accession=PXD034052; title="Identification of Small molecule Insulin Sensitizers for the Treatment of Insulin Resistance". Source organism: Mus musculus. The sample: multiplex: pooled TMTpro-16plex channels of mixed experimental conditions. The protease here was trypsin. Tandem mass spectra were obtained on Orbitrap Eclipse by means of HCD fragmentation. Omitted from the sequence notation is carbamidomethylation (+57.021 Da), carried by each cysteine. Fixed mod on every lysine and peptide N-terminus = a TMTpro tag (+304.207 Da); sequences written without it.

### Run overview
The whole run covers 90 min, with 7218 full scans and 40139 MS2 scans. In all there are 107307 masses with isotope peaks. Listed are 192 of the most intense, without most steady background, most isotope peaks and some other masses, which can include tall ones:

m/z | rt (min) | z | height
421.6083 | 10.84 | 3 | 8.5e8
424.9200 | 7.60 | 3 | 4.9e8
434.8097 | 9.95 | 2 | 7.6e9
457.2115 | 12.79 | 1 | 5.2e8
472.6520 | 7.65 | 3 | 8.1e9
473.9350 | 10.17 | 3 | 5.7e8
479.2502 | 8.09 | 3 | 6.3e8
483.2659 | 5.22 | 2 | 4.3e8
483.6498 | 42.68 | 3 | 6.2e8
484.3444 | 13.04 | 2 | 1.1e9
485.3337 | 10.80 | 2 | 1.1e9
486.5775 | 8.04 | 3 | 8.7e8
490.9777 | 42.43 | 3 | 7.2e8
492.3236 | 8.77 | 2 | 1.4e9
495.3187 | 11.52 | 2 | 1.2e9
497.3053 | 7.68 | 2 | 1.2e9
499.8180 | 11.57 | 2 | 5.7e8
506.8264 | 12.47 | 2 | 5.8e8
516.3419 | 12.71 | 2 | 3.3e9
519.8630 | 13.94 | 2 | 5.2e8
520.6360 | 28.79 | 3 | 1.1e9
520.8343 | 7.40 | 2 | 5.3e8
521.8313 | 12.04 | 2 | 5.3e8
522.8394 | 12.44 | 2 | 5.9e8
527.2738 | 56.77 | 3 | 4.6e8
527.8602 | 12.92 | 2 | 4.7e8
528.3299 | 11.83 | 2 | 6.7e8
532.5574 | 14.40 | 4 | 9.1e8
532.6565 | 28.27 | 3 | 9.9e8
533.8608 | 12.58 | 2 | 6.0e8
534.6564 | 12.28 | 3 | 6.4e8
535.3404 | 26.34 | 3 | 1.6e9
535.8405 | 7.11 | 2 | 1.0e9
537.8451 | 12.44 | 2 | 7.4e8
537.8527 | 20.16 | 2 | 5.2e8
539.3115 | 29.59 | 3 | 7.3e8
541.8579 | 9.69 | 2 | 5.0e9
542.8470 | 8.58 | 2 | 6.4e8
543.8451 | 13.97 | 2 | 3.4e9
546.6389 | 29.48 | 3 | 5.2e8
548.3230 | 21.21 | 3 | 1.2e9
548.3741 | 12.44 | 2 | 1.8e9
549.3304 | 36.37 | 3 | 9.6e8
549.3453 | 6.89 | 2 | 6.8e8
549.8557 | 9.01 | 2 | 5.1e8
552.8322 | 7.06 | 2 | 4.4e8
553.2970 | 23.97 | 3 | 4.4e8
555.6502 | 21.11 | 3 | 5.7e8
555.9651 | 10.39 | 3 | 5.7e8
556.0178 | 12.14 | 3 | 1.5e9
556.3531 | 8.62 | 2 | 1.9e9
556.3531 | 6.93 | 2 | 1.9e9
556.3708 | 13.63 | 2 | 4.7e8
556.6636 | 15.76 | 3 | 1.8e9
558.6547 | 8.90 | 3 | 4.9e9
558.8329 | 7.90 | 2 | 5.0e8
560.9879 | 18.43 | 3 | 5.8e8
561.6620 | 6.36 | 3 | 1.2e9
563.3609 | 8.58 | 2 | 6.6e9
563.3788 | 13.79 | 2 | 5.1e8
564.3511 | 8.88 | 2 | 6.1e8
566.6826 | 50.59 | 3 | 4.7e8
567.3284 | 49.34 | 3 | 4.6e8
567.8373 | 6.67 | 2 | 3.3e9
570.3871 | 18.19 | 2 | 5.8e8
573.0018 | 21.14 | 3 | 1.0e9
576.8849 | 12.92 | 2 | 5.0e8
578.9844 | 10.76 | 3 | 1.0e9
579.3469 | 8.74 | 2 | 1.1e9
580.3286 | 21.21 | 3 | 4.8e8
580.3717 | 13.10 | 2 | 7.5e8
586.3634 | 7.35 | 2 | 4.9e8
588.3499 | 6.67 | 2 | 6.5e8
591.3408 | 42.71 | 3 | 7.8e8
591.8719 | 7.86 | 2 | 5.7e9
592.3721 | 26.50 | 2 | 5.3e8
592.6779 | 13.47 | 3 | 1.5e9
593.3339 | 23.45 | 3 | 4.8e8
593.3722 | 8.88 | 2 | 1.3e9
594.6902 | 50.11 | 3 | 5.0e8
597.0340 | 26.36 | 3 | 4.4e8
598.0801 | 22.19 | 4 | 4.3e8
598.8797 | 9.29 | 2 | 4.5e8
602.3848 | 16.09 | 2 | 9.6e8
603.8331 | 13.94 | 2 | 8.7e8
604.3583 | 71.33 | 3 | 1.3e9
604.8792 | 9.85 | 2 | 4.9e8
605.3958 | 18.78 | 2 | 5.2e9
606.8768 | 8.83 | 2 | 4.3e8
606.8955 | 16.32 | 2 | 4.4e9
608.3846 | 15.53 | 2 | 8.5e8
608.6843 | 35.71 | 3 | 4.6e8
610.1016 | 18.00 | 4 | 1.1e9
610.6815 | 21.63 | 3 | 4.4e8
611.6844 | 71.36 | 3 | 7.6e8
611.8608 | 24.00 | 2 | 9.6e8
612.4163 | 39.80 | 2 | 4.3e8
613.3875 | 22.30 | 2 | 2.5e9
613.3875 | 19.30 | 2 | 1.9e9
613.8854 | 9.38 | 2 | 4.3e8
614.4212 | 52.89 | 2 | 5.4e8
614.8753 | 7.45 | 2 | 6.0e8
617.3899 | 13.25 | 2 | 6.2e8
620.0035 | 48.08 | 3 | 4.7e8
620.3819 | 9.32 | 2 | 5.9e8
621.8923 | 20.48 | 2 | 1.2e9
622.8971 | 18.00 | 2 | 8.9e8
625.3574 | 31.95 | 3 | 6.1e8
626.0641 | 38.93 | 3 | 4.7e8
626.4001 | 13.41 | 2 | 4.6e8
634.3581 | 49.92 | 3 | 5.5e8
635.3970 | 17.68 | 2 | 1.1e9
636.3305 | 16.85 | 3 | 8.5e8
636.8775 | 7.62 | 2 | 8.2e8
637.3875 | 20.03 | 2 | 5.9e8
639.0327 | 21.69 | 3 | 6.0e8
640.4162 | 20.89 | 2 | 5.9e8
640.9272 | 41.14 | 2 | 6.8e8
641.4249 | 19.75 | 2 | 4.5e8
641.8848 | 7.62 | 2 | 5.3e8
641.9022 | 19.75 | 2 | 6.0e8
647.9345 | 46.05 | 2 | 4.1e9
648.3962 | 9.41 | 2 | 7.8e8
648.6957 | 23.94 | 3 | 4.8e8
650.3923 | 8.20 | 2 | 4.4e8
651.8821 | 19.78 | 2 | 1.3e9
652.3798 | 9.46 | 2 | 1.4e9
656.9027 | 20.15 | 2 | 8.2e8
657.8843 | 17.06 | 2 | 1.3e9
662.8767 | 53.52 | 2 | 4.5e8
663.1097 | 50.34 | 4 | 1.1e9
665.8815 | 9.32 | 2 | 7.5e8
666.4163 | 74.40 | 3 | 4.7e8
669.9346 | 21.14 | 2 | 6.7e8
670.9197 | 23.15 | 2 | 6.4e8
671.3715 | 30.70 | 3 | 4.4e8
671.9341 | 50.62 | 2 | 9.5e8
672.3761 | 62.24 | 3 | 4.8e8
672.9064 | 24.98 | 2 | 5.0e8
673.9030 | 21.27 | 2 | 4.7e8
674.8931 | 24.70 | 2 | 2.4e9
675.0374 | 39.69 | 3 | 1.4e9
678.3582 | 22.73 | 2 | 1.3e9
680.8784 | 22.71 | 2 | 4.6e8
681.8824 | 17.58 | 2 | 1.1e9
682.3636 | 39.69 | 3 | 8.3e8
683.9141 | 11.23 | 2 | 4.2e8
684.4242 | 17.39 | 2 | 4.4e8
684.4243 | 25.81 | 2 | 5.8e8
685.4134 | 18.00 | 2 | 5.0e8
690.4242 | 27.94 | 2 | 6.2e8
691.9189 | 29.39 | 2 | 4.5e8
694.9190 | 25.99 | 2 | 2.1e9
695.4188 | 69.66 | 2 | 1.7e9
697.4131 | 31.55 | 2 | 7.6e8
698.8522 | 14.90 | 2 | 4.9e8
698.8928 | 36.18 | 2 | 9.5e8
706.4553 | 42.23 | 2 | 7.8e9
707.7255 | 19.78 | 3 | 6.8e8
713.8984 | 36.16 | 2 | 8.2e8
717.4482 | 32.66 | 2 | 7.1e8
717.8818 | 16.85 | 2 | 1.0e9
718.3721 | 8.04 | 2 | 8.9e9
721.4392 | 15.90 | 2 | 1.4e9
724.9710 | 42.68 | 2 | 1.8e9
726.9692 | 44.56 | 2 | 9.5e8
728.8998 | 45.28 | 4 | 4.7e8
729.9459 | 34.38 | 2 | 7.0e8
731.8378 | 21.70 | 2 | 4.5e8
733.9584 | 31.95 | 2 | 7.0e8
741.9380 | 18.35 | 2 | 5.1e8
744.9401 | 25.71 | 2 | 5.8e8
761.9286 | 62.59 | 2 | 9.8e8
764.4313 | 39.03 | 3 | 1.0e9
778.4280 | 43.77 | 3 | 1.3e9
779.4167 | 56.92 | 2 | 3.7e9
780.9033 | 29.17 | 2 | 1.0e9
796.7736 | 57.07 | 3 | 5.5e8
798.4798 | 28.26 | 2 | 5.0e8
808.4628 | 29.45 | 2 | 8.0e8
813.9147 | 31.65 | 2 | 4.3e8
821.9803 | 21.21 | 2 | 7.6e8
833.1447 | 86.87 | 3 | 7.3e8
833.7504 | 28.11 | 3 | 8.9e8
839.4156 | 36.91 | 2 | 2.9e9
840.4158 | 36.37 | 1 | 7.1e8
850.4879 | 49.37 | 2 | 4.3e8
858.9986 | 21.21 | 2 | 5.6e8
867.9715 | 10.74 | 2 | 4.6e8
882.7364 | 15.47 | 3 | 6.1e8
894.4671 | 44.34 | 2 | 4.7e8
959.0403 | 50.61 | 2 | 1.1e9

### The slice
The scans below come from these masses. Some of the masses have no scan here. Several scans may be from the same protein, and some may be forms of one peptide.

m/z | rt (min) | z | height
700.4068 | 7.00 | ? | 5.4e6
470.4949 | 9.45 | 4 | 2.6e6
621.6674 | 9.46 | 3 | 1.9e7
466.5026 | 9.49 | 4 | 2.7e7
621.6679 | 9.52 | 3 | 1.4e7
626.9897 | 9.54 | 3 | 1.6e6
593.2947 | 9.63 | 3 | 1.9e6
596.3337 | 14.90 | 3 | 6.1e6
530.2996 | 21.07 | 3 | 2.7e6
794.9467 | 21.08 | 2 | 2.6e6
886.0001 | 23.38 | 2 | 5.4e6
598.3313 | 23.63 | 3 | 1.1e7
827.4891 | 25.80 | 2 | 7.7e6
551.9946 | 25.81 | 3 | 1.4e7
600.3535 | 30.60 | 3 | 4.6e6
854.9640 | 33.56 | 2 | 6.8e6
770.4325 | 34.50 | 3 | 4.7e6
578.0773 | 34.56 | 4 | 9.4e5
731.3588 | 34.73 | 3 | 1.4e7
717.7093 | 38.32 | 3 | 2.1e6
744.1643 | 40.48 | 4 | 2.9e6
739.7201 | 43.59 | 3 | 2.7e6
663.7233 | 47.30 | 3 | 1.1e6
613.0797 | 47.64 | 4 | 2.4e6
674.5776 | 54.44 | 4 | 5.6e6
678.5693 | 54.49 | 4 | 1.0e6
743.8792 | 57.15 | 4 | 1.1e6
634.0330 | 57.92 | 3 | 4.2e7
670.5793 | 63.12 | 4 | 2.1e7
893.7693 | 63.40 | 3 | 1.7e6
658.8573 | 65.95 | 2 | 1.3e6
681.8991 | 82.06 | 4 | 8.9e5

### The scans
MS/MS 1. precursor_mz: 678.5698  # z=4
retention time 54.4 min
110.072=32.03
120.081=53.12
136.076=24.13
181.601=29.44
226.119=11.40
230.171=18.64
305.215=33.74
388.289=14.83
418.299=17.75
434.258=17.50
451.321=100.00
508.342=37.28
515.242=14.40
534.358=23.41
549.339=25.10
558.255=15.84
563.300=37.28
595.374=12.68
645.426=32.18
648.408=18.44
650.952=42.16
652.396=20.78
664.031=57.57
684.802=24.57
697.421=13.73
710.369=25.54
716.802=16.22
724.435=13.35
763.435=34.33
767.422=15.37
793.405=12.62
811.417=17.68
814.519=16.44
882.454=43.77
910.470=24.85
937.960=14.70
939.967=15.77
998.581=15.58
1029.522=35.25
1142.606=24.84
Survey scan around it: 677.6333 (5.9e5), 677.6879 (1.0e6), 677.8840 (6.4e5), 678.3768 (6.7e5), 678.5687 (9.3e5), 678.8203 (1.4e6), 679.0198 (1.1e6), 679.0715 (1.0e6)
Explained peaks:
y1	451.321
y8++	716.802
b1	434.258
b2	563.300
b3	710.369
b4	811.417
b5	882.454
b6	1029.522
b7	1142.606
y2-CH4SO	534.358
y3-CH4SO	697.421
y8-CH4SO++	684.802
b4-H2O	793.405
immonium H	110.072
immonium F	120.081
immonium Y	136.076
intact tag	305.215
What it could be:
#1 EEFTAFLHPEEYDYM[+15.9949]K, carrying a calcium ion in place of two protons (+37.947 Da) at an undetermined site	85%
From: Calumenin (Calu, O35887)

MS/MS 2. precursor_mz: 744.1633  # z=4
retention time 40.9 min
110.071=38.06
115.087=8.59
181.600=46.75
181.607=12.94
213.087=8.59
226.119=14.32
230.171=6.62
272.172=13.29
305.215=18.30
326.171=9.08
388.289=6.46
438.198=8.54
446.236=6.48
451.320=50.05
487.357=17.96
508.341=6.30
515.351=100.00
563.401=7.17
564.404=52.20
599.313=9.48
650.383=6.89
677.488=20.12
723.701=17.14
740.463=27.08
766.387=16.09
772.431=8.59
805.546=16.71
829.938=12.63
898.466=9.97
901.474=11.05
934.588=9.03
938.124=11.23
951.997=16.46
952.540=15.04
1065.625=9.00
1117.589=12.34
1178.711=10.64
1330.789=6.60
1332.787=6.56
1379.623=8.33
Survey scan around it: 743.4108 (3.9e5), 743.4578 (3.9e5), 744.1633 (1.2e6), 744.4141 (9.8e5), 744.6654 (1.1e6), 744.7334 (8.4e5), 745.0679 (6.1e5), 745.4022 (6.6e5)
Explained peaks:
y1	451.320
y2	564.404
y3	677.488
y4	805.546
y5	934.588
y11++	829.938
y12++	898.466
y12+++	599.313
y16++	1117.589
b2	515.351
b4	740.463
b6	952.540
b7	1065.625
b8	1178.711
b11++	772.431
b13++	901.474
b14++	951.997
b16+++	723.701
b17+++	766.387
a2	487.357
internal PD	213.087
internal PQ	226.119
internal PDL	326.171
internal PQPD	438.198
immonium H	110.071
intact tag	305.215
What it could be:
#1 PIPQPDLLHNNEETHEQILK	99%
From: Large ribosomal subunit protein mL42 (Mrpl42, Q9CPV3)

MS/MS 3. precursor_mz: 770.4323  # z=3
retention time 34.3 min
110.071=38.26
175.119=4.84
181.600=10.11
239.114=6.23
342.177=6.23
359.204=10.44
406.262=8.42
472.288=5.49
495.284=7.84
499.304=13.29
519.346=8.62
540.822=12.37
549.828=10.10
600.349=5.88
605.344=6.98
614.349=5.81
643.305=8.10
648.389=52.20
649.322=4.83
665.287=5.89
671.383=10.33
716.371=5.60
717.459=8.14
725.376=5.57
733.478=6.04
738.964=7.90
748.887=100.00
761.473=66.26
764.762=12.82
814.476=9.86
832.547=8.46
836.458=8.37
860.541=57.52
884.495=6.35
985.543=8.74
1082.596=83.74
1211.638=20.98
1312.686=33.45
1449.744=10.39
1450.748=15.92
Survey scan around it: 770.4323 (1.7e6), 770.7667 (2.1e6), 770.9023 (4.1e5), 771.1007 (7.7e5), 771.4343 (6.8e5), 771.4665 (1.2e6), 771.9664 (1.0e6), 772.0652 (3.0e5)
Explained peaks:
y1	175.119
y3	359.204
y4	472.288
y5	600.349
y6	671.383
y8	884.495
y9	985.543
y10	1082.596
y11	1211.638
y12	1312.686
y13	1449.744
y13++	725.376
b1	406.262
b2	519.346
b3	648.389
b4	761.473
b5	860.541
b6++	499.304
b7++	549.828
b8++	614.349
y3-NH3	342.177
y13-H2O++	716.371
b7-H2O++	540.822
b8-H2O++	605.344
a4	733.478
a5	832.547
parent-NH3+++	764.762
internal HT	239.114
immonium H	110.071
y13 M+1	1450.748
What it could be:
#1 TIELVHTEPTNVAQLPSR	99%
From: Twinfilin-2 (Twf2, Q9Z0P5)

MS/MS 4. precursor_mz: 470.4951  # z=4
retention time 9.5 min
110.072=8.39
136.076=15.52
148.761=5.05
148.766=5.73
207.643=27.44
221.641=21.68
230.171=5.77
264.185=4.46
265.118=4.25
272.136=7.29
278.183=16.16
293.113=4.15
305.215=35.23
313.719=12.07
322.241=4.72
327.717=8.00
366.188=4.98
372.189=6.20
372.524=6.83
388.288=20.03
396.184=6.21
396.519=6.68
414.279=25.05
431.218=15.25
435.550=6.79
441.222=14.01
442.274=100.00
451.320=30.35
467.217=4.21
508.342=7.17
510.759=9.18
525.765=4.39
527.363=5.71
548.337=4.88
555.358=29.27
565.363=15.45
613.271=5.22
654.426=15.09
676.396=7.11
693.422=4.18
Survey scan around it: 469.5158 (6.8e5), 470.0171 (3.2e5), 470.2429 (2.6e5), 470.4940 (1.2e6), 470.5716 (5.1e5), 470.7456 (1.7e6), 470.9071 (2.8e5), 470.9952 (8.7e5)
Explained peaks:
y1	451.320
y2	565.363
y3	693.422
y7++	613.271
b1	442.274
b1++	221.641
b2	555.358
b2++	278.183
b3	654.426
b3++	327.717
y2-NH3	548.337
y3-NH3	676.396
a1	414.279
a2	527.363
immonium H	110.072
immonium Y	136.076
intact tag	305.215
What it could be:
#1 HLVYESDQNK plus a calcium ion in place of two protons (+37.947 Da), site not determined	90%
From: Calumenin (Calu, O35887)

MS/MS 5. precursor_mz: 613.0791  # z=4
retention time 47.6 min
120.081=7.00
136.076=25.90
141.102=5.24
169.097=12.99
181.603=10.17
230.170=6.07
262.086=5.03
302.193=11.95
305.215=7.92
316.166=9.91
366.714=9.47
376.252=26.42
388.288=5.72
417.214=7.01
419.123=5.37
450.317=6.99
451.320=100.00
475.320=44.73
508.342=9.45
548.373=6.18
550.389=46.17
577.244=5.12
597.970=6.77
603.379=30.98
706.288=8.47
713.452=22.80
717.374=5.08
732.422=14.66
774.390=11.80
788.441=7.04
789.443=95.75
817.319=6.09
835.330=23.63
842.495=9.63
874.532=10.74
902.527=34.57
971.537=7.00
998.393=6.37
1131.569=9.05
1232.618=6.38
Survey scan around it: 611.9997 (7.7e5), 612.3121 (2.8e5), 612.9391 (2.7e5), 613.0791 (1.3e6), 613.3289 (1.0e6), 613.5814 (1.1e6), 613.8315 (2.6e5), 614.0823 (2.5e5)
Explained peaks:
y1	451.320
y2	550.389
y3	713.452
y4	842.495
y5	971.537
y6	1131.569
y7	1232.618
y10++	774.390
b1	376.252
b2	475.320
b3	603.379
b4	732.422
b5	789.443
b6	902.527
a6	874.532
internal PA-CO	141.102
internal PA	169.097
internal TC	262.086
internal PAF	316.166
internal PAFT	417.214
internal CEE	419.123
internal PAFTC	577.244
internal PAFTCE	706.288
immonium F	120.081
immonium Y	136.076
intact tag	305.215
What it could be:
#1 AVQEGIPAFTCEEYVK	99%
From: Exosome complex exonuclease RRP44 (Dis3, Q9CSH3)

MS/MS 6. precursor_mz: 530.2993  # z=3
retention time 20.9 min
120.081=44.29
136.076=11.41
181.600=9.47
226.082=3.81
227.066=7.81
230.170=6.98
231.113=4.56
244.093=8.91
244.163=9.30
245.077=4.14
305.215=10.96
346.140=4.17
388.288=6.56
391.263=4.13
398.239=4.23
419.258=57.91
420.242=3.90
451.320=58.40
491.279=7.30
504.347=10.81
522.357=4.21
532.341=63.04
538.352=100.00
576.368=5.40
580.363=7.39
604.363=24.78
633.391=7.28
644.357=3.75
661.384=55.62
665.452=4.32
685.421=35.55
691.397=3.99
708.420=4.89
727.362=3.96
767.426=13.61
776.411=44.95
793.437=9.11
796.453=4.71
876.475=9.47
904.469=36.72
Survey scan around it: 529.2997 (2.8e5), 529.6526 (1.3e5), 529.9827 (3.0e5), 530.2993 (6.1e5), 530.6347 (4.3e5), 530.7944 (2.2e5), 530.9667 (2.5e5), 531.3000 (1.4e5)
Explained peaks:
y1	451.320
y2	538.352
y3	685.421
b1	419.258
b2	532.341
b3	661.384
b4	776.411
b5	904.469
y4-NH3	796.453
y4-H2O++	398.239
b3-NH3	644.357
a1	391.263
a2	504.347
a3	633.391
a5	876.475
internal ED-H2O	227.066
internal DQ	244.093
internal ED	245.077
immonium F	120.081
intact tag	305.215
What it could be:
#1 NLEDQFSK	99%
From: Raftlin (Rftn1, Q6A0D4)

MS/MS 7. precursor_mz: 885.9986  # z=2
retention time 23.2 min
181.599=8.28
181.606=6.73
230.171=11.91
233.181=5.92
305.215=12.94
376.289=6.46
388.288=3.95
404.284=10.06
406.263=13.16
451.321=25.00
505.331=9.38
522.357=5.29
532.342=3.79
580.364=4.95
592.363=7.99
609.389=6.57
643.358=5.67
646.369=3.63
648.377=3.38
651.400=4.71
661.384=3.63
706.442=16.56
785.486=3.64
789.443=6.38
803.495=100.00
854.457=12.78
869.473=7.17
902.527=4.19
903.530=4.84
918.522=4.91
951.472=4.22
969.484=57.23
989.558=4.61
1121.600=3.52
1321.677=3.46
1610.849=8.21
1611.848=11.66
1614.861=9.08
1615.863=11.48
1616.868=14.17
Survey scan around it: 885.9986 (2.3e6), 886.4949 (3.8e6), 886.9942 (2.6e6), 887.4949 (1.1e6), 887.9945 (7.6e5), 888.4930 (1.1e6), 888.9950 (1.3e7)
Explained peaks:
y1	451.321
y2	580.364
y3	651.400
y5	869.473
b1	404.284
b2	532.342
b3	661.384
b4	789.443
b5	902.527
b6	989.558
a1	376.289
intact tag	305.215
What it could be:
#1 VQEQLSMAEK	99%
From: Leucine zipper transcription factor-like protein 1 (Lztfl1, Q9JHQ5)

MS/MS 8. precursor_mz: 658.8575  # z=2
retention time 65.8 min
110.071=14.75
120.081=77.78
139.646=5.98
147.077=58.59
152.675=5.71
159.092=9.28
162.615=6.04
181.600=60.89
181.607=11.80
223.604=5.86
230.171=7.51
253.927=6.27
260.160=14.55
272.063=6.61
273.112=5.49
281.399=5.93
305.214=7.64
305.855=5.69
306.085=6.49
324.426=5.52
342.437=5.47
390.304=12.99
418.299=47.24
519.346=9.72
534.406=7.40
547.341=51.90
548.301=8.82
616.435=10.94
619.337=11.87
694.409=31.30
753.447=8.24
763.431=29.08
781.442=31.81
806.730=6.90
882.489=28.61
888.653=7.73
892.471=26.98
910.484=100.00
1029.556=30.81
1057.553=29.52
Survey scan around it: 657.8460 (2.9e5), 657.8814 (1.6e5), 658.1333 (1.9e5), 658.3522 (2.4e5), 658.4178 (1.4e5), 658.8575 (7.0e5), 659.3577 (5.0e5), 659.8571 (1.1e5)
Explained peaks:
y1	147.077
y2	260.160
b1	418.299
b2	547.341
b3	694.409
b4	781.442
b5	910.484
b6	1057.553
b4-H2O	763.431
b5-H2O	892.471
a1	390.304
a2	519.346
a4	753.447
a5	882.489
a6	1029.556
immonium F	120.081
intact tag	305.214
What it could be:
#1 IEFSEFIQ	99%
From: Neuronal calcium sensor 1 (Ncs1, Q8BNY6)

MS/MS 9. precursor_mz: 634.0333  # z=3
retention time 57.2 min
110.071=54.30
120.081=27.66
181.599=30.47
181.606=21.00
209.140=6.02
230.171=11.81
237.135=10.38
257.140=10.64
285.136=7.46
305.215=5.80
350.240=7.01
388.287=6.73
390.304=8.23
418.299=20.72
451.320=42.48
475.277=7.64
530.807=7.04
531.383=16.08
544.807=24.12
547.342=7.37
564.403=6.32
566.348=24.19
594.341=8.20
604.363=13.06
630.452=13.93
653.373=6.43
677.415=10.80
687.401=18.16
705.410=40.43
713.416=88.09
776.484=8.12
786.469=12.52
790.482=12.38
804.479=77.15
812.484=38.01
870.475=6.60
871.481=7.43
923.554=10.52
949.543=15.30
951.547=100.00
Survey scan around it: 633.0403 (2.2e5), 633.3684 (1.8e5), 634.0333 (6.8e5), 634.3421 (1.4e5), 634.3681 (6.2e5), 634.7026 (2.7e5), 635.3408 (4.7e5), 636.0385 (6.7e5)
Explained peaks:
y1	451.320
y2	566.348
y3	713.416
y4	812.484
y5	949.543
y5++	475.277
b1	418.299
b2	547.342
b3	604.363
b4	705.410
b5	804.479
b6	951.547
b7++	544.807
b8++	594.341
b4-H2O	687.401
b5-H2O	786.469
a1	390.304
a4	677.415
a5	776.484
a6	923.554
internal HV-CO	209.140
internal HV	237.135
internal FH-CO	257.140
internal FH	285.136
immonium H	110.071
immonium F	120.081
intact tag	305.215
What it could be:
#1 IEGTVFHVFDK	99%
From: Exosome complex exonuclease RRP44 (Dis3, Q9CSH3)

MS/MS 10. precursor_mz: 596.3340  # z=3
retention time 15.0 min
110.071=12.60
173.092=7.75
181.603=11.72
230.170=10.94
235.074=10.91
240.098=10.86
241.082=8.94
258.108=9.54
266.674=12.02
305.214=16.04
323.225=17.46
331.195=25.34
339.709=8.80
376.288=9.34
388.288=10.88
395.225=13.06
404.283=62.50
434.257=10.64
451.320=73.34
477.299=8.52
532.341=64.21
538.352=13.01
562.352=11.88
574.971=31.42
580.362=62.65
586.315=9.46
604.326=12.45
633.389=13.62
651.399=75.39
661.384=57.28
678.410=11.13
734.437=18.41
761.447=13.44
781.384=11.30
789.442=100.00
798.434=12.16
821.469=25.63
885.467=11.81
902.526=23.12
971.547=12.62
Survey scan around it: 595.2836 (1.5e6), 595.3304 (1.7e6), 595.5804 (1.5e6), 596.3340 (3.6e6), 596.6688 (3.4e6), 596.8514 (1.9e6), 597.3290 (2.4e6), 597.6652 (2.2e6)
Relative to scan 7, this peptide measures about 16.00 Da heavier. Recurring here: scan 7's b1, b2, b3, b4, b5, y1, y2 and y3. Moved by the same mass: that scan's y5 to 885.467.
Explained peaks:
y1	451.320
y2	580.362
y3	651.399
y4	798.434
y5	885.467
b1	404.283
b2	532.341
b3	661.384
b4	789.442
b5	902.526
y2-H2O	562.352
y4-CH4SO	734.437
y5-CH4SO	821.469
b6-H2O	971.547
a1	376.288
a3	633.389
a4	761.447
internal SM[+15.9949]	235.074
internal QE-H2O	240.098
internal QE	258.108
intact tag	305.214
What it could be:
#1 VQEQLSM[+15.9949]AEK	99%
From: Leucine zipper transcription factor-like protein 1 (Lztfl1, Q9JHQ5)

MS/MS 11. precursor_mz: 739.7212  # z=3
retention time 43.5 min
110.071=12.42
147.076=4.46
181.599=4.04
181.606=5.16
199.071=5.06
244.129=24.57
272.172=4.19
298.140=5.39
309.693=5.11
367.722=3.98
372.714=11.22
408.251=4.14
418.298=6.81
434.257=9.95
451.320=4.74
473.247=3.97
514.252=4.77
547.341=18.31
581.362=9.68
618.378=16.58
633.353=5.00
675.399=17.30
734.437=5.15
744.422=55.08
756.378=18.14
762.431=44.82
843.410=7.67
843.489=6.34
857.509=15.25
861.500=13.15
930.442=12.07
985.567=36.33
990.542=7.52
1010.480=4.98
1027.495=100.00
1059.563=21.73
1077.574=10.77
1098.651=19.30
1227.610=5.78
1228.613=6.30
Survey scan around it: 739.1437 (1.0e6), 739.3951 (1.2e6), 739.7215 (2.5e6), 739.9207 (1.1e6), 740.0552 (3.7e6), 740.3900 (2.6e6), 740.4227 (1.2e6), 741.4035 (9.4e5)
Explained peaks:
y2	272.172
y4	473.247
y6	756.378
y7	843.410
y8	930.442
y9	1027.495
y9++	514.252
y11	1227.610
b1	434.257
b2	547.341
b3	618.378
b4	675.399
b5	762.431
b6	861.500
b7	990.542
b8	1077.574
b5-H2O	744.422
b6-H2O	843.489
b8-H2O	1059.563
a5	734.437
internal GSV	244.129
y11 M+1	1228.613
What it could be:
#1 ELAGSVESLPSSPWNSPR	99%
From: Neuron navigator 1 (Nav1, A0A589P973)

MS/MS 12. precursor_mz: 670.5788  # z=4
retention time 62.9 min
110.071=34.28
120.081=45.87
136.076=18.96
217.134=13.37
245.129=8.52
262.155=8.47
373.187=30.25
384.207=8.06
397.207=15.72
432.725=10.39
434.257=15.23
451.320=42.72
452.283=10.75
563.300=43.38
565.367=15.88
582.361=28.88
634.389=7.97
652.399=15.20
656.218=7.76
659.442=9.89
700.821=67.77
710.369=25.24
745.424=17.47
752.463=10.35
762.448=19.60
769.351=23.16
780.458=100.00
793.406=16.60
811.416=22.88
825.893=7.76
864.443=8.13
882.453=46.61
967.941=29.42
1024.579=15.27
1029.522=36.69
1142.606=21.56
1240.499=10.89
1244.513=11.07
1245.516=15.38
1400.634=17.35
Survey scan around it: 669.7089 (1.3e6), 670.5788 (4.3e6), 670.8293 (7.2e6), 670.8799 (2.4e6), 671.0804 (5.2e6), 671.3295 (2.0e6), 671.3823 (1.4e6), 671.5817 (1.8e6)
Relative to scan 1, this peptide measures about 31.96 Da lighter. Recurring here: that scan's b1, b2, b3, b4, b5, b6, b7 and y1. Shifted by that mass, divided by the ion's charge: scan 1's y8++ to 700.821.
Explained peaks:
y1	451.320
y2	582.361
y3	745.424
y8	1400.634
y8++	700.821
y9++	769.351
y10++	825.893
b1	434.257
b2	563.300
b3	710.369
b4	811.416
b5	882.453
b6	1029.522
b7	1142.606
b13++	967.941
b4-H2O	793.406
b5-H2O	864.443
internal PEE[+21.9819]YD	656.218
immonium H	110.071
immonium F	120.081
immonium Y	136.076
What it could be:
#1 EEFTAFLHPEEYDYMK with a sodium ion in place of a proton (+21.982 Da) (unlocalised)	90%
From: Calumenin (Calu, O35887)

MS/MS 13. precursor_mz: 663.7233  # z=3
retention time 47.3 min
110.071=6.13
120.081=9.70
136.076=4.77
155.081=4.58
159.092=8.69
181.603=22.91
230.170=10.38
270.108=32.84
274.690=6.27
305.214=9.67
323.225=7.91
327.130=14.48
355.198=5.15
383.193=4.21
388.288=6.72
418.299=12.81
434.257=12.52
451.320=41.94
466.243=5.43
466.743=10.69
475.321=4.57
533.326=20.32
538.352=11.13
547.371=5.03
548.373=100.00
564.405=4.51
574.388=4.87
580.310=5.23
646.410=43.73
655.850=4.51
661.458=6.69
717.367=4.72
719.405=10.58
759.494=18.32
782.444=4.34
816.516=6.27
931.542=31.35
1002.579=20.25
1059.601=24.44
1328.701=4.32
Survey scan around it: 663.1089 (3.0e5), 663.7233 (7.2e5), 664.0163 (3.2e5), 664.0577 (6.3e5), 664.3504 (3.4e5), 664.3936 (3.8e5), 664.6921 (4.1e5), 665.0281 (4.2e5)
Explained peaks:
y1	451.320
y2	548.373
y2++	274.690
y3	661.458
b1	434.257
b2	533.326
b3	646.410
b4	759.494
b5	816.516
b6	931.542
b7	1002.579
b8	1059.601
b11	1328.701
internal GP	155.081
internal PGD	270.108
internal GPGD	327.130
internal PGDL	383.193
intact tag	305.214
What it could be:
#1 EVLLGDAGPGDLPK	99%
From: Acetyl-coenzyme A transporter 1 (Slc33a1, Q99J27)

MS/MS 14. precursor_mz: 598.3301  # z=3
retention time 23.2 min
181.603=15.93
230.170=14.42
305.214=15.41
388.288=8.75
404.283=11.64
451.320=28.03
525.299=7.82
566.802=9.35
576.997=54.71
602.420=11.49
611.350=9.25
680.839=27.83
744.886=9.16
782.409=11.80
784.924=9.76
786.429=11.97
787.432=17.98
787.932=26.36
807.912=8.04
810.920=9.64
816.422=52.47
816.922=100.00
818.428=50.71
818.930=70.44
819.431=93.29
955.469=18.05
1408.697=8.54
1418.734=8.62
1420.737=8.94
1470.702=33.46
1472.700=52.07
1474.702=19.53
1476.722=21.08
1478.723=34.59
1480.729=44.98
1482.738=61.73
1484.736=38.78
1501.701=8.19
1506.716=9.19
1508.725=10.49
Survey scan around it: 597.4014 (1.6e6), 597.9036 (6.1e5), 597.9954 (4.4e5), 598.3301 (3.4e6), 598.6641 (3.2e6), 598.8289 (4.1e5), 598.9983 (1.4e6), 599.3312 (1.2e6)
Explained peaks:
y1	451.320
y7++	566.802
b1	404.283
intact tag	305.214
What it could be:
#1 VQEQLSMAEK plus a sodium ion in place of a proton (+21.982 Da), site not determined	15%
#2 VM[+15.9949]GPPSSGTRLQSR	15%
The evidence is split between these peptides.
From: Leucine zipper transcription factor-like protein 1 (Lztfl1, Q9JHQ5), if the peptide is right

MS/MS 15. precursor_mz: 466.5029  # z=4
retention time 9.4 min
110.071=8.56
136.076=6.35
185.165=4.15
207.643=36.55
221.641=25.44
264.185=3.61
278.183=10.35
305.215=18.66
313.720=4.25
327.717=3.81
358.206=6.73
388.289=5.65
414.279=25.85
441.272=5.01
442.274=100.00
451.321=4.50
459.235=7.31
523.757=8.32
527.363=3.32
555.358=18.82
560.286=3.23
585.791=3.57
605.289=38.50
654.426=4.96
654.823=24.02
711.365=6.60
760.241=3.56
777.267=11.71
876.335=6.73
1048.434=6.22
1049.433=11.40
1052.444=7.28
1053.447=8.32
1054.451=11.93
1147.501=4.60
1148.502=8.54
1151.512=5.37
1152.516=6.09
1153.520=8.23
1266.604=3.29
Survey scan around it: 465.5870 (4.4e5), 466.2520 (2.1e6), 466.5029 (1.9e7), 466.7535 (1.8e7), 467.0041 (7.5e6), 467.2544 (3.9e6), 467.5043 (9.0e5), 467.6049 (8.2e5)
Against scan 4, this peptide measures about 15.97 Da lighter. Shared peaks include that scan's b1, b1++, b2, b2++, b3, b3++ and y1. Shifted by that mass, divided by the ion's charge: scan 4's y7++ to 605.289.
Explained peaks:
y1	451.321
y5++	459.235
y6++	523.757
y7++	605.289
y8++	654.823
y9++	711.365
b1	442.274
b1++	221.641
b2	555.358
b2++	278.183
b3	654.426
b3++	327.717
b7++	585.791
a1	414.279
a2	527.363
immonium H	110.071
immonium Y	136.076
intact tag	305.215
What it could be:
#1 HLVYESDQNK, carrying a sodium ion in place of a proton (+21.982 Da) at an undetermined site	90%
From: Calumenin (Calu, O35887)

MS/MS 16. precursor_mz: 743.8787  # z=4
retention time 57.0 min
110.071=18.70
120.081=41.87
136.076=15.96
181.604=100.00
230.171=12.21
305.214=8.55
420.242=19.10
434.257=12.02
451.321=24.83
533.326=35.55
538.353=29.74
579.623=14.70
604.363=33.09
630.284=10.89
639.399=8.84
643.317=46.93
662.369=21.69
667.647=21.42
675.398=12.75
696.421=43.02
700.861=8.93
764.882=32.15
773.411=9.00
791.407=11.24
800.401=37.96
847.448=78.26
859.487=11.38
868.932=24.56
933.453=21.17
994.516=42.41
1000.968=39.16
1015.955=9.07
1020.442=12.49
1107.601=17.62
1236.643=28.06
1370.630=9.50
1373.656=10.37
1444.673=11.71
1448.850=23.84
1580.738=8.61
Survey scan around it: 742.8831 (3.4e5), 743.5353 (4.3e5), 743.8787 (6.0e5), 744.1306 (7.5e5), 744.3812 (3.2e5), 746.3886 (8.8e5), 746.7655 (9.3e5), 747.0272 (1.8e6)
Explained peaks:
y1	451.321
y2	538.353
y3	639.399
y4	696.421
y5	859.487
y11++	764.882
y12++	800.401
y13++	868.932
y13+++	579.623
y14++	933.453
b1	420.242
b2	533.326
b3	604.363
b4	675.398
b6	847.448
b7	994.516
b8	1107.601
b9	1236.643
b16++	1000.968
immonium H	110.071
immonium F	120.081
immonium Y	136.076
intact tag	305.214
What it could be:
#1 DIAAGDFIEHAEFSGNLYGTSK and a sodium ion in place of a proton (+21.982 Da), position not fixed by the fragments	90%
From: Guanylate kinase (Guk1, Q64520)

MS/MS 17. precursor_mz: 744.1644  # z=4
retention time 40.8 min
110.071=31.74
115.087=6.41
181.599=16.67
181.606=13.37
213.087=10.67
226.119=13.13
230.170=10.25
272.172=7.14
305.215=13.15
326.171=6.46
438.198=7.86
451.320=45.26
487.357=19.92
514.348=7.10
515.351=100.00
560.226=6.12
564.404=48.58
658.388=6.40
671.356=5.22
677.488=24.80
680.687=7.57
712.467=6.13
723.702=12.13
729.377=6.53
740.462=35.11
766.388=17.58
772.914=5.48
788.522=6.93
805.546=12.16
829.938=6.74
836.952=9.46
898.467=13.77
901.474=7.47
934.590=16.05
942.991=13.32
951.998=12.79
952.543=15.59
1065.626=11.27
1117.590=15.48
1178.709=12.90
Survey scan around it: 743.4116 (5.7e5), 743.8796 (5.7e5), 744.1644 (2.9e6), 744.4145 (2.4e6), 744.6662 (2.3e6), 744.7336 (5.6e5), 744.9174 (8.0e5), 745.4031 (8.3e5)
The same precursor as scan 2 and at about the same time. Shared peaks include that scan's y1, y2, y3, y4, y5, y11++, y12++ and y16++.
Explained peaks:
y1	451.320
y2	564.404
y3	677.488
y4	805.546
y5	934.590
y10++	772.914
y11++	829.938
y12++	898.467
y16++	1117.590
b2	515.351
b4	740.462
b6	952.543
b7	1065.626
b8	1178.709
b9++	658.388
b12++	836.952
b13++	901.474
b14++	951.998
b15+++	680.687
b16+++	723.702
b17+++	766.388
y4-NH3	788.522
b14-H2O++	942.991
a2	487.357
a4	712.467
internal PD	213.087
internal PQ	226.119
internal PDL	326.171
internal PQPD	438.198
immonium H	110.071
intact tag	305.215
What it could be:
#1 PIPQPDLLHNNEETHEQILK	99%
From: Large ribosomal subunit protein mL42 (Mrpl42, Q9CPV3)

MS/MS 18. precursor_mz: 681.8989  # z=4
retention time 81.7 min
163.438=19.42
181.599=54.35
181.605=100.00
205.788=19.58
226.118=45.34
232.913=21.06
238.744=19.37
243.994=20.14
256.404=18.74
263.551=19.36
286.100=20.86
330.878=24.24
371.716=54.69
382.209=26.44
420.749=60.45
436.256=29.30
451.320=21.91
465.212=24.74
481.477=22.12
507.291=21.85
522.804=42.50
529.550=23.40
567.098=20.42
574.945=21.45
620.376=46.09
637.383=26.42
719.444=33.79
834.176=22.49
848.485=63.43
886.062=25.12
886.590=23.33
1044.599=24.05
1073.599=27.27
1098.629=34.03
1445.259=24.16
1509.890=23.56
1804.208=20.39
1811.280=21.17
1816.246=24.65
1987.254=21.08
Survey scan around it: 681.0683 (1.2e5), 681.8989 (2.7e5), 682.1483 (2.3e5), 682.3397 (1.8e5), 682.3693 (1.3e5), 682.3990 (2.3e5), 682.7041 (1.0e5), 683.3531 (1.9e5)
Explained peaks:
y1	451.320
y3	637.383
y7	1044.599
y7++	522.804
b1	436.256
b2	507.291
b3	620.376
b4	719.444
b5	848.485
b7	1073.599
internal PGIN	382.209
What it could be:
#1 MALVEPQIPGINIPPNVADK	90%
From: Exosome complex exonuclease RRP44 (Dis3, Q9CSH3)

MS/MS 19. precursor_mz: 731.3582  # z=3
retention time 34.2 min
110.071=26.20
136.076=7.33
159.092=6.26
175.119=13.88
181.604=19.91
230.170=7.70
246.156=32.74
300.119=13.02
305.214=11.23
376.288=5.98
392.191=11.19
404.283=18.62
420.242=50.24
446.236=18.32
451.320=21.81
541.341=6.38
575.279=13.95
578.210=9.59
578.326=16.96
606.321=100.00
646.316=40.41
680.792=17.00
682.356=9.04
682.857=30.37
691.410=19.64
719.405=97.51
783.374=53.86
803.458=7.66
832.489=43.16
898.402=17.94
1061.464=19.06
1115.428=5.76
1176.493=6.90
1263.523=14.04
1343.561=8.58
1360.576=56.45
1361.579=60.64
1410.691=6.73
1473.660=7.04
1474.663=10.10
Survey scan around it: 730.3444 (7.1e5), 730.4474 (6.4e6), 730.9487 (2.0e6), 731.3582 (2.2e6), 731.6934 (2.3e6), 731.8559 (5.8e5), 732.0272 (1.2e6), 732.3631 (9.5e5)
Explained peaks:
y1	175.119
y2	246.156
y4	446.236
y5	575.279
y6	646.316
y7	783.374
y7++	392.191
y8	898.402
y9	1061.464
y10	1176.493
y11	1263.523
y12	1360.576
y12++	680.792
y13	1473.660
b1	420.242
b2	606.321
b3	719.405
b4	832.489
y12-NH3	1343.561
a2	578.326
a3	691.410
internal PSD	300.119
internal PSDYD	578.210
immonium H	110.071
immonium Y	136.076
immonium W	159.092
intact tag	305.214
y12 M+1	1361.579
y13 M+1	1474.663
What it could be:
#1 DWILPSDYDHAEAEAR	99%
From: Calumenin (Calu, O35887)

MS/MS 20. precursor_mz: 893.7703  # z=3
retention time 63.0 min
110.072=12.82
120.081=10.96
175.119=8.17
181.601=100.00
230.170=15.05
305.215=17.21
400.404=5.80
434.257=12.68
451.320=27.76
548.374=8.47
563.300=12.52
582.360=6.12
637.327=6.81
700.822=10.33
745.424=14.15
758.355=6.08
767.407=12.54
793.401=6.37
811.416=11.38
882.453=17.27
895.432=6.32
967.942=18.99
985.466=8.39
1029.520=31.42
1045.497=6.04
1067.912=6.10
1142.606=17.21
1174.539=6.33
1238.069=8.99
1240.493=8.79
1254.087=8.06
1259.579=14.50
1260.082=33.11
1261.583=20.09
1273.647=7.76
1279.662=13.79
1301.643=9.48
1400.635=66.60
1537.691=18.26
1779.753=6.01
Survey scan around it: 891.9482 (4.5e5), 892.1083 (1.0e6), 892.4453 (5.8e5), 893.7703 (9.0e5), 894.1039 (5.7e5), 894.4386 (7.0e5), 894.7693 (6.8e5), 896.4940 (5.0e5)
The same neutral mass as scan 12, at another charge and at about the same time. A modification may sit on another residue here, which would move the fragments between the two sites. Shared peaks include scan 12's b6, b7, b13++, y1, y2, y3, y8 and y8++.
Explained peaks:
y1	451.320
y2	582.360
y3	745.424
y5	1045.497
y6	1174.539
y8	1400.635
y8++	700.822
y9	1537.691
y13++	985.466
b1	434.257
b2	563.300
b4	811.416
b5	882.453
b6	1029.520
b7	1142.606
b8	1279.662
b13++	967.942
b4-H2O	793.401
immonium H	110.072
immonium F	120.081
intact tag	305.215
What it could be:
#1 EEFTAFLHPEEYDYMK plus a sodium ion in place of a proton (+21.982 Da), site not determined	90%
From: Calumenin (Calu, O35887)

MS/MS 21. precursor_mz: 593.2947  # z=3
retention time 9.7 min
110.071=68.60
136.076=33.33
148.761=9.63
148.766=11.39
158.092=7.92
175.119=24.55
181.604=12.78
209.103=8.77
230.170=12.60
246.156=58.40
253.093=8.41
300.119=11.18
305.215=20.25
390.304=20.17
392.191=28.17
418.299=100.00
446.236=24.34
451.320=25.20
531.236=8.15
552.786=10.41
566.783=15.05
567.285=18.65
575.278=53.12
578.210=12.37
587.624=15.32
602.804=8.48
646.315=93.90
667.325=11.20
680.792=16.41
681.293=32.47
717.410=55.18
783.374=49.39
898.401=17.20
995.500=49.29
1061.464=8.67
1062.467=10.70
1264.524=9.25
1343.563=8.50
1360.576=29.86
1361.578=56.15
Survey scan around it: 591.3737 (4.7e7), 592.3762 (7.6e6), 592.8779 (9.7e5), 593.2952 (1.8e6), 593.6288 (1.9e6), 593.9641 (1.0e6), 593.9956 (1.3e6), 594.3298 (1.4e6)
Relative to scan 19, the neutral mass is about 414.19 Da lighter. Recurring here: that scan's y5, y6, y7, y7++, y8, y9, y12 and y12++. Moved by the same mass: scan 19's b4 to 418.299 (b1 here).
Explained peaks:
y1	175.119
y2	246.156
y4	446.236
y5	575.278
y6	646.315
y7	783.374
y7++	392.191
y8	898.401
y9	1061.464
y9++	531.236
y12	1360.576
y12++	680.792
b1	418.299
b4	717.410
b6	995.500
b7++	566.783
y1-NH3	158.092
a1	390.304
parent-NH3+++	587.624
internal HA	209.103
internal DH	253.093
internal PSD	300.119
internal PSDYD	578.210
immonium H	110.071
immonium Y	136.076
intact tag	305.215
b7++ M+1	567.285
y9 M+1	1062.467
What it could be:
#1 LPSDYDHAEAEAR	99%
From: Calumenin (Calu, O35887)

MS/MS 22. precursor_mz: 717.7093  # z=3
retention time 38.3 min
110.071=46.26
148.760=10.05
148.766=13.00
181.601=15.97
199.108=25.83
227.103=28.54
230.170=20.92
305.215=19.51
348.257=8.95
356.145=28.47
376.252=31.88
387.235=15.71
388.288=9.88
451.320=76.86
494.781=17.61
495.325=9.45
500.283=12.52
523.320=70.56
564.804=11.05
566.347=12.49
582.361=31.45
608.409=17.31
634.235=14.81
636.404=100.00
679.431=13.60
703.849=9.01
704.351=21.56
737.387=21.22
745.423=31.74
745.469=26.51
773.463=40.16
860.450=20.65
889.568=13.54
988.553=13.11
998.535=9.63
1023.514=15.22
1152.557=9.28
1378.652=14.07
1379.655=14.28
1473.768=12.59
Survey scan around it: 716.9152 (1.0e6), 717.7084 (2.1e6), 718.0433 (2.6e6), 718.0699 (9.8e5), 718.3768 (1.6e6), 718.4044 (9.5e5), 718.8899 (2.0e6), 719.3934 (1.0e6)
Relative to scan 12, the neutral mass is about 528.18 Da lighter. Recurring here: that scan's y1, y2 and y3. Shifted by that mass, divided by the ion's charge: that scan's b13++ to 703.849 (b9++ here).
Explained peaks:
y1	451.320
y2	582.361
y3	745.423
y4	860.450
y5	1023.514
y6	1152.557
y8	1378.652
b1	376.252
b2	523.320
b3	636.404
b4	773.463
b4++	387.235
b6++	500.283
b7++	564.804
b9++	703.849
a1	348.257
a2	495.325
a3	608.409
a4	745.469
internal PE-CO	199.108
internal PE	227.103
internal PEE	356.145
internal PEEYD	634.235
immonium H	110.071
intact tag	305.215
y8 M+1	1379.655
What it could be:
#1 AFLHPEEYDYMK	99%
From: Calumenin (Calu, O35887)

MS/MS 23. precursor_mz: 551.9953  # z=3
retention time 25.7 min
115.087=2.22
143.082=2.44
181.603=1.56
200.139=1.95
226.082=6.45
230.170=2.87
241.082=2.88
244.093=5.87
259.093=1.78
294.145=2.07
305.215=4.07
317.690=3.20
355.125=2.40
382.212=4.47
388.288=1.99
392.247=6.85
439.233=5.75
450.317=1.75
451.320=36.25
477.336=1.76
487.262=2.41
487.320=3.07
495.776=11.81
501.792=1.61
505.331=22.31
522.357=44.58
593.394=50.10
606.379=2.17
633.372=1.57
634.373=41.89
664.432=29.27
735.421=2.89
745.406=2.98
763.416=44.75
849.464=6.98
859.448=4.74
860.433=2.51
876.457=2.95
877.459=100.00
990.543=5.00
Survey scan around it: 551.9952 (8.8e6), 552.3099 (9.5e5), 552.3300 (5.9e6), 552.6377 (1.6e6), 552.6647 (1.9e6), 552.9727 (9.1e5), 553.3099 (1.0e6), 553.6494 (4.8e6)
Explained peaks:
y1	451.320
y2	522.357
y3	593.394
y4	664.432
b1	392.247
b2	505.331
b3	634.373
b4	763.416
b5	877.459
b6	990.543
b2-H2O	487.320
b4-H2O	745.406
b5-H2O	859.448
b5-NH3	860.433
a2	477.336
a3	606.379
a4	735.421
a5	849.464
internal AA-CO	115.087
internal AA	143.082
internal EN-H2O	226.082
internal EE-H2O	241.082
internal EN	244.093
internal EE	259.093
intact tag	305.215
What it could be:
#1 SLEENLAAAK	99%
From: Leucine zipper transcription factor-like protein 1 (Lztfl1, Q9JHQ5)

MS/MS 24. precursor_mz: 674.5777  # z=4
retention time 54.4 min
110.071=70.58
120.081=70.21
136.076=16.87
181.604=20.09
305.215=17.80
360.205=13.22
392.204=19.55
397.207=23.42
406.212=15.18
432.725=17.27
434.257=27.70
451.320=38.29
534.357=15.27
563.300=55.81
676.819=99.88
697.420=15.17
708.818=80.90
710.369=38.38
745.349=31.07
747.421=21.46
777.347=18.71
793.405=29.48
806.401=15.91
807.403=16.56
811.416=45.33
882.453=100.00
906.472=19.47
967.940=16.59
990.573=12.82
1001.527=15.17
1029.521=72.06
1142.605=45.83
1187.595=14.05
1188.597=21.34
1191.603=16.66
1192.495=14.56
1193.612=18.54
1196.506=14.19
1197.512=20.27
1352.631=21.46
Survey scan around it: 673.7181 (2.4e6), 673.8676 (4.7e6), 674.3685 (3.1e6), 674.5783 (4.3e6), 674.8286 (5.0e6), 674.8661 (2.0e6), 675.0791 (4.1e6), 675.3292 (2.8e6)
Compared with scan 20, the neutral mass is about 15.99 Da heavier. Recurring here: that scan's b1, b2, b4, b5, b6, b7, b13++ and y1. Moved by the same mass, divided by the ion's charge: that scan's y8++ to 708.818.
Explained peaks:
y1	451.320
y8++	708.818
y9++	777.347
b1	434.257
b2	563.300
b3	710.369
b4	811.416
b5	882.453
b6	1029.521
b7	1142.605
b13++	967.940
y2-CH4SO	534.357
y3-CH4SO	697.420
y8-CH4SO	1352.631
y8-CH4SO++	676.819
y9-CH4SO++	745.349
b4-H2O	793.405
a6	1001.527
immonium H	110.071
immonium F	120.081
immonium Y	136.076
intact tag	305.215
What it could be:
#1 EEFTAFLHPEEYDYM[+15.9949]K with a sodium ion in place of a proton (+21.982 Da) (unlocalised)	90%
From: Calumenin (Calu, O35887)

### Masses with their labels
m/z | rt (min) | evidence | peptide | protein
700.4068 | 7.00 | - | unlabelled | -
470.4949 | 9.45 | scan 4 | HLVYESDQNK with a calcium ion in place of two protons (+37.947 Da) (unlocalised) | Calu
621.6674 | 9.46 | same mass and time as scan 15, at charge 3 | HLVYESDQNK and a sodium ion in place of a proton (+21.982 Da), position not fixed by the fragments | Calu
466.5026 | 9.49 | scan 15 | HLVYESDQNK plus a sodium ion in place of a proton (+21.982 Da), site not determined | Calu
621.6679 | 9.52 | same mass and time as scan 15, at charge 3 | HLVYESDQNK plus a sodium ion in place of a proton (+21.982 Da), site not determined | Calu
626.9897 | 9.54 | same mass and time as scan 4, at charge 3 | HLVYESDQNK, carrying a calcium ion in place of two protons (+37.947 Da) at an undetermined site | Calu
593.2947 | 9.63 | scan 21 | LPSDYDHAEAEAR | Calu
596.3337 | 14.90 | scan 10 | VQEQLSM[+15.9949]AEK | Lztfl1
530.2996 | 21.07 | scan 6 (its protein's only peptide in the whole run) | NLEDQFSK | Rftn1 (rests on one peptide)
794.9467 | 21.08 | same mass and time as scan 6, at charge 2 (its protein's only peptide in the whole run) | NLEDQFSK | Rftn1 (rests on one peptide)
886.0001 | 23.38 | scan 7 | VQEQLSMAEK | Lztfl1
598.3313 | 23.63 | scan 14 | VQEQLSMAEK and a sodium ion in place of a proton (+21.982 Da), position not fixed by the fragments (only a guess) | Lztfl1, if the peptide is right
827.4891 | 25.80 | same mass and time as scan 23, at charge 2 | SLEENLAAAK | Lztfl1
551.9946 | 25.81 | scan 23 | SLEENLAAAK | Lztfl1
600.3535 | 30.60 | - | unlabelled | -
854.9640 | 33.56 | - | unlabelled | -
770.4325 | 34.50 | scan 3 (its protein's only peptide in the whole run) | TIELVHTEPTNVAQLPSR | Twf2 (rests on one peptide)
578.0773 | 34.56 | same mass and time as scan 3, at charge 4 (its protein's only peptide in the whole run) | TIELVHTEPTNVAQLPSR | Twf2 (rests on one peptide)
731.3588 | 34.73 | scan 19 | DWILPSDYDHAEAEAR | Calu
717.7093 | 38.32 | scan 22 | AFLHPEEYDYMK | Calu
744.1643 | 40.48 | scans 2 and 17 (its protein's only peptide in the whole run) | PIPQPDLLHNNEETHEQILK | Mrpl42 (rests on one peptide)
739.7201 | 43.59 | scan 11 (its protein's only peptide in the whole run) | ELAGSVESLPSSPWNSPR | Nav1 (rests on one peptide)
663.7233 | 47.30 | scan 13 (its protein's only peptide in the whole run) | EVLLGDAGPGDLPK | Slc33a1 (rests on one peptide)
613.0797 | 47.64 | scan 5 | AVQEGIPAFTCEEYVK | Dis3
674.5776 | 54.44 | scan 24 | EEFTAFLHPEEYDYM[+15.9949]K, carrying a sodium ion in place of a proton (+21.982 Da) at an undetermined site | Calu
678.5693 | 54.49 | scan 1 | EEFTAFLHPEEYDYM[+15.9949]K with a calcium ion in place of two protons (+37.947 Da); the site is not settled | Calu
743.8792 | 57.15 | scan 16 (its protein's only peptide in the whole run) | DIAAGDFIEHAEFSGNLYGTSK + a sodium ion in place of a proton (+21.982 Da) (site open) | Guk1 (rests on one peptide)
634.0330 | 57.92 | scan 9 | IEGTVFHVFDK | Dis3
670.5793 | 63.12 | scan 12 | EEFTAFLHPEEYDYMK with a sodium ion in place of a proton (+21.982 Da); the site is not settled | Calu
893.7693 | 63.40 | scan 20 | EEFTAFLHPEEYDYMK, carrying a sodium ion in place of a proton (+21.982 Da) at an undetermined site | Calu
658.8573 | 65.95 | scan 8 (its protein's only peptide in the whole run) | IEFSEFIQ | Ncs1 (rests on one peptide)
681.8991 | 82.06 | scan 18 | MALVEPQIPGINIPPNVADK | Dis3

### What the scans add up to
- Scans 1, 4, 12, 15, 19, 20, 21, 22 and 24: 5 peptides of Calumenin (Calu, O35887). These scans cover residues 174-189 and 256-281 of its 315 residues.
- Scans 5, 9 and 18: 3 peptides of Exosome complex exonuclease RRP44 (Dis3, Q9CSH3). These scans cover residues 184-199, 896-906 and 925-944 of its 958 residues.
- Scans 7, 10 and 23: 2 peptides of Leucine zipper transcription factor-like protein 1 (Lztfl1, Q9JHQ5). These scans cover residues 235-244 and 250-259 of its 299 residues. Scan 14 may belong here too.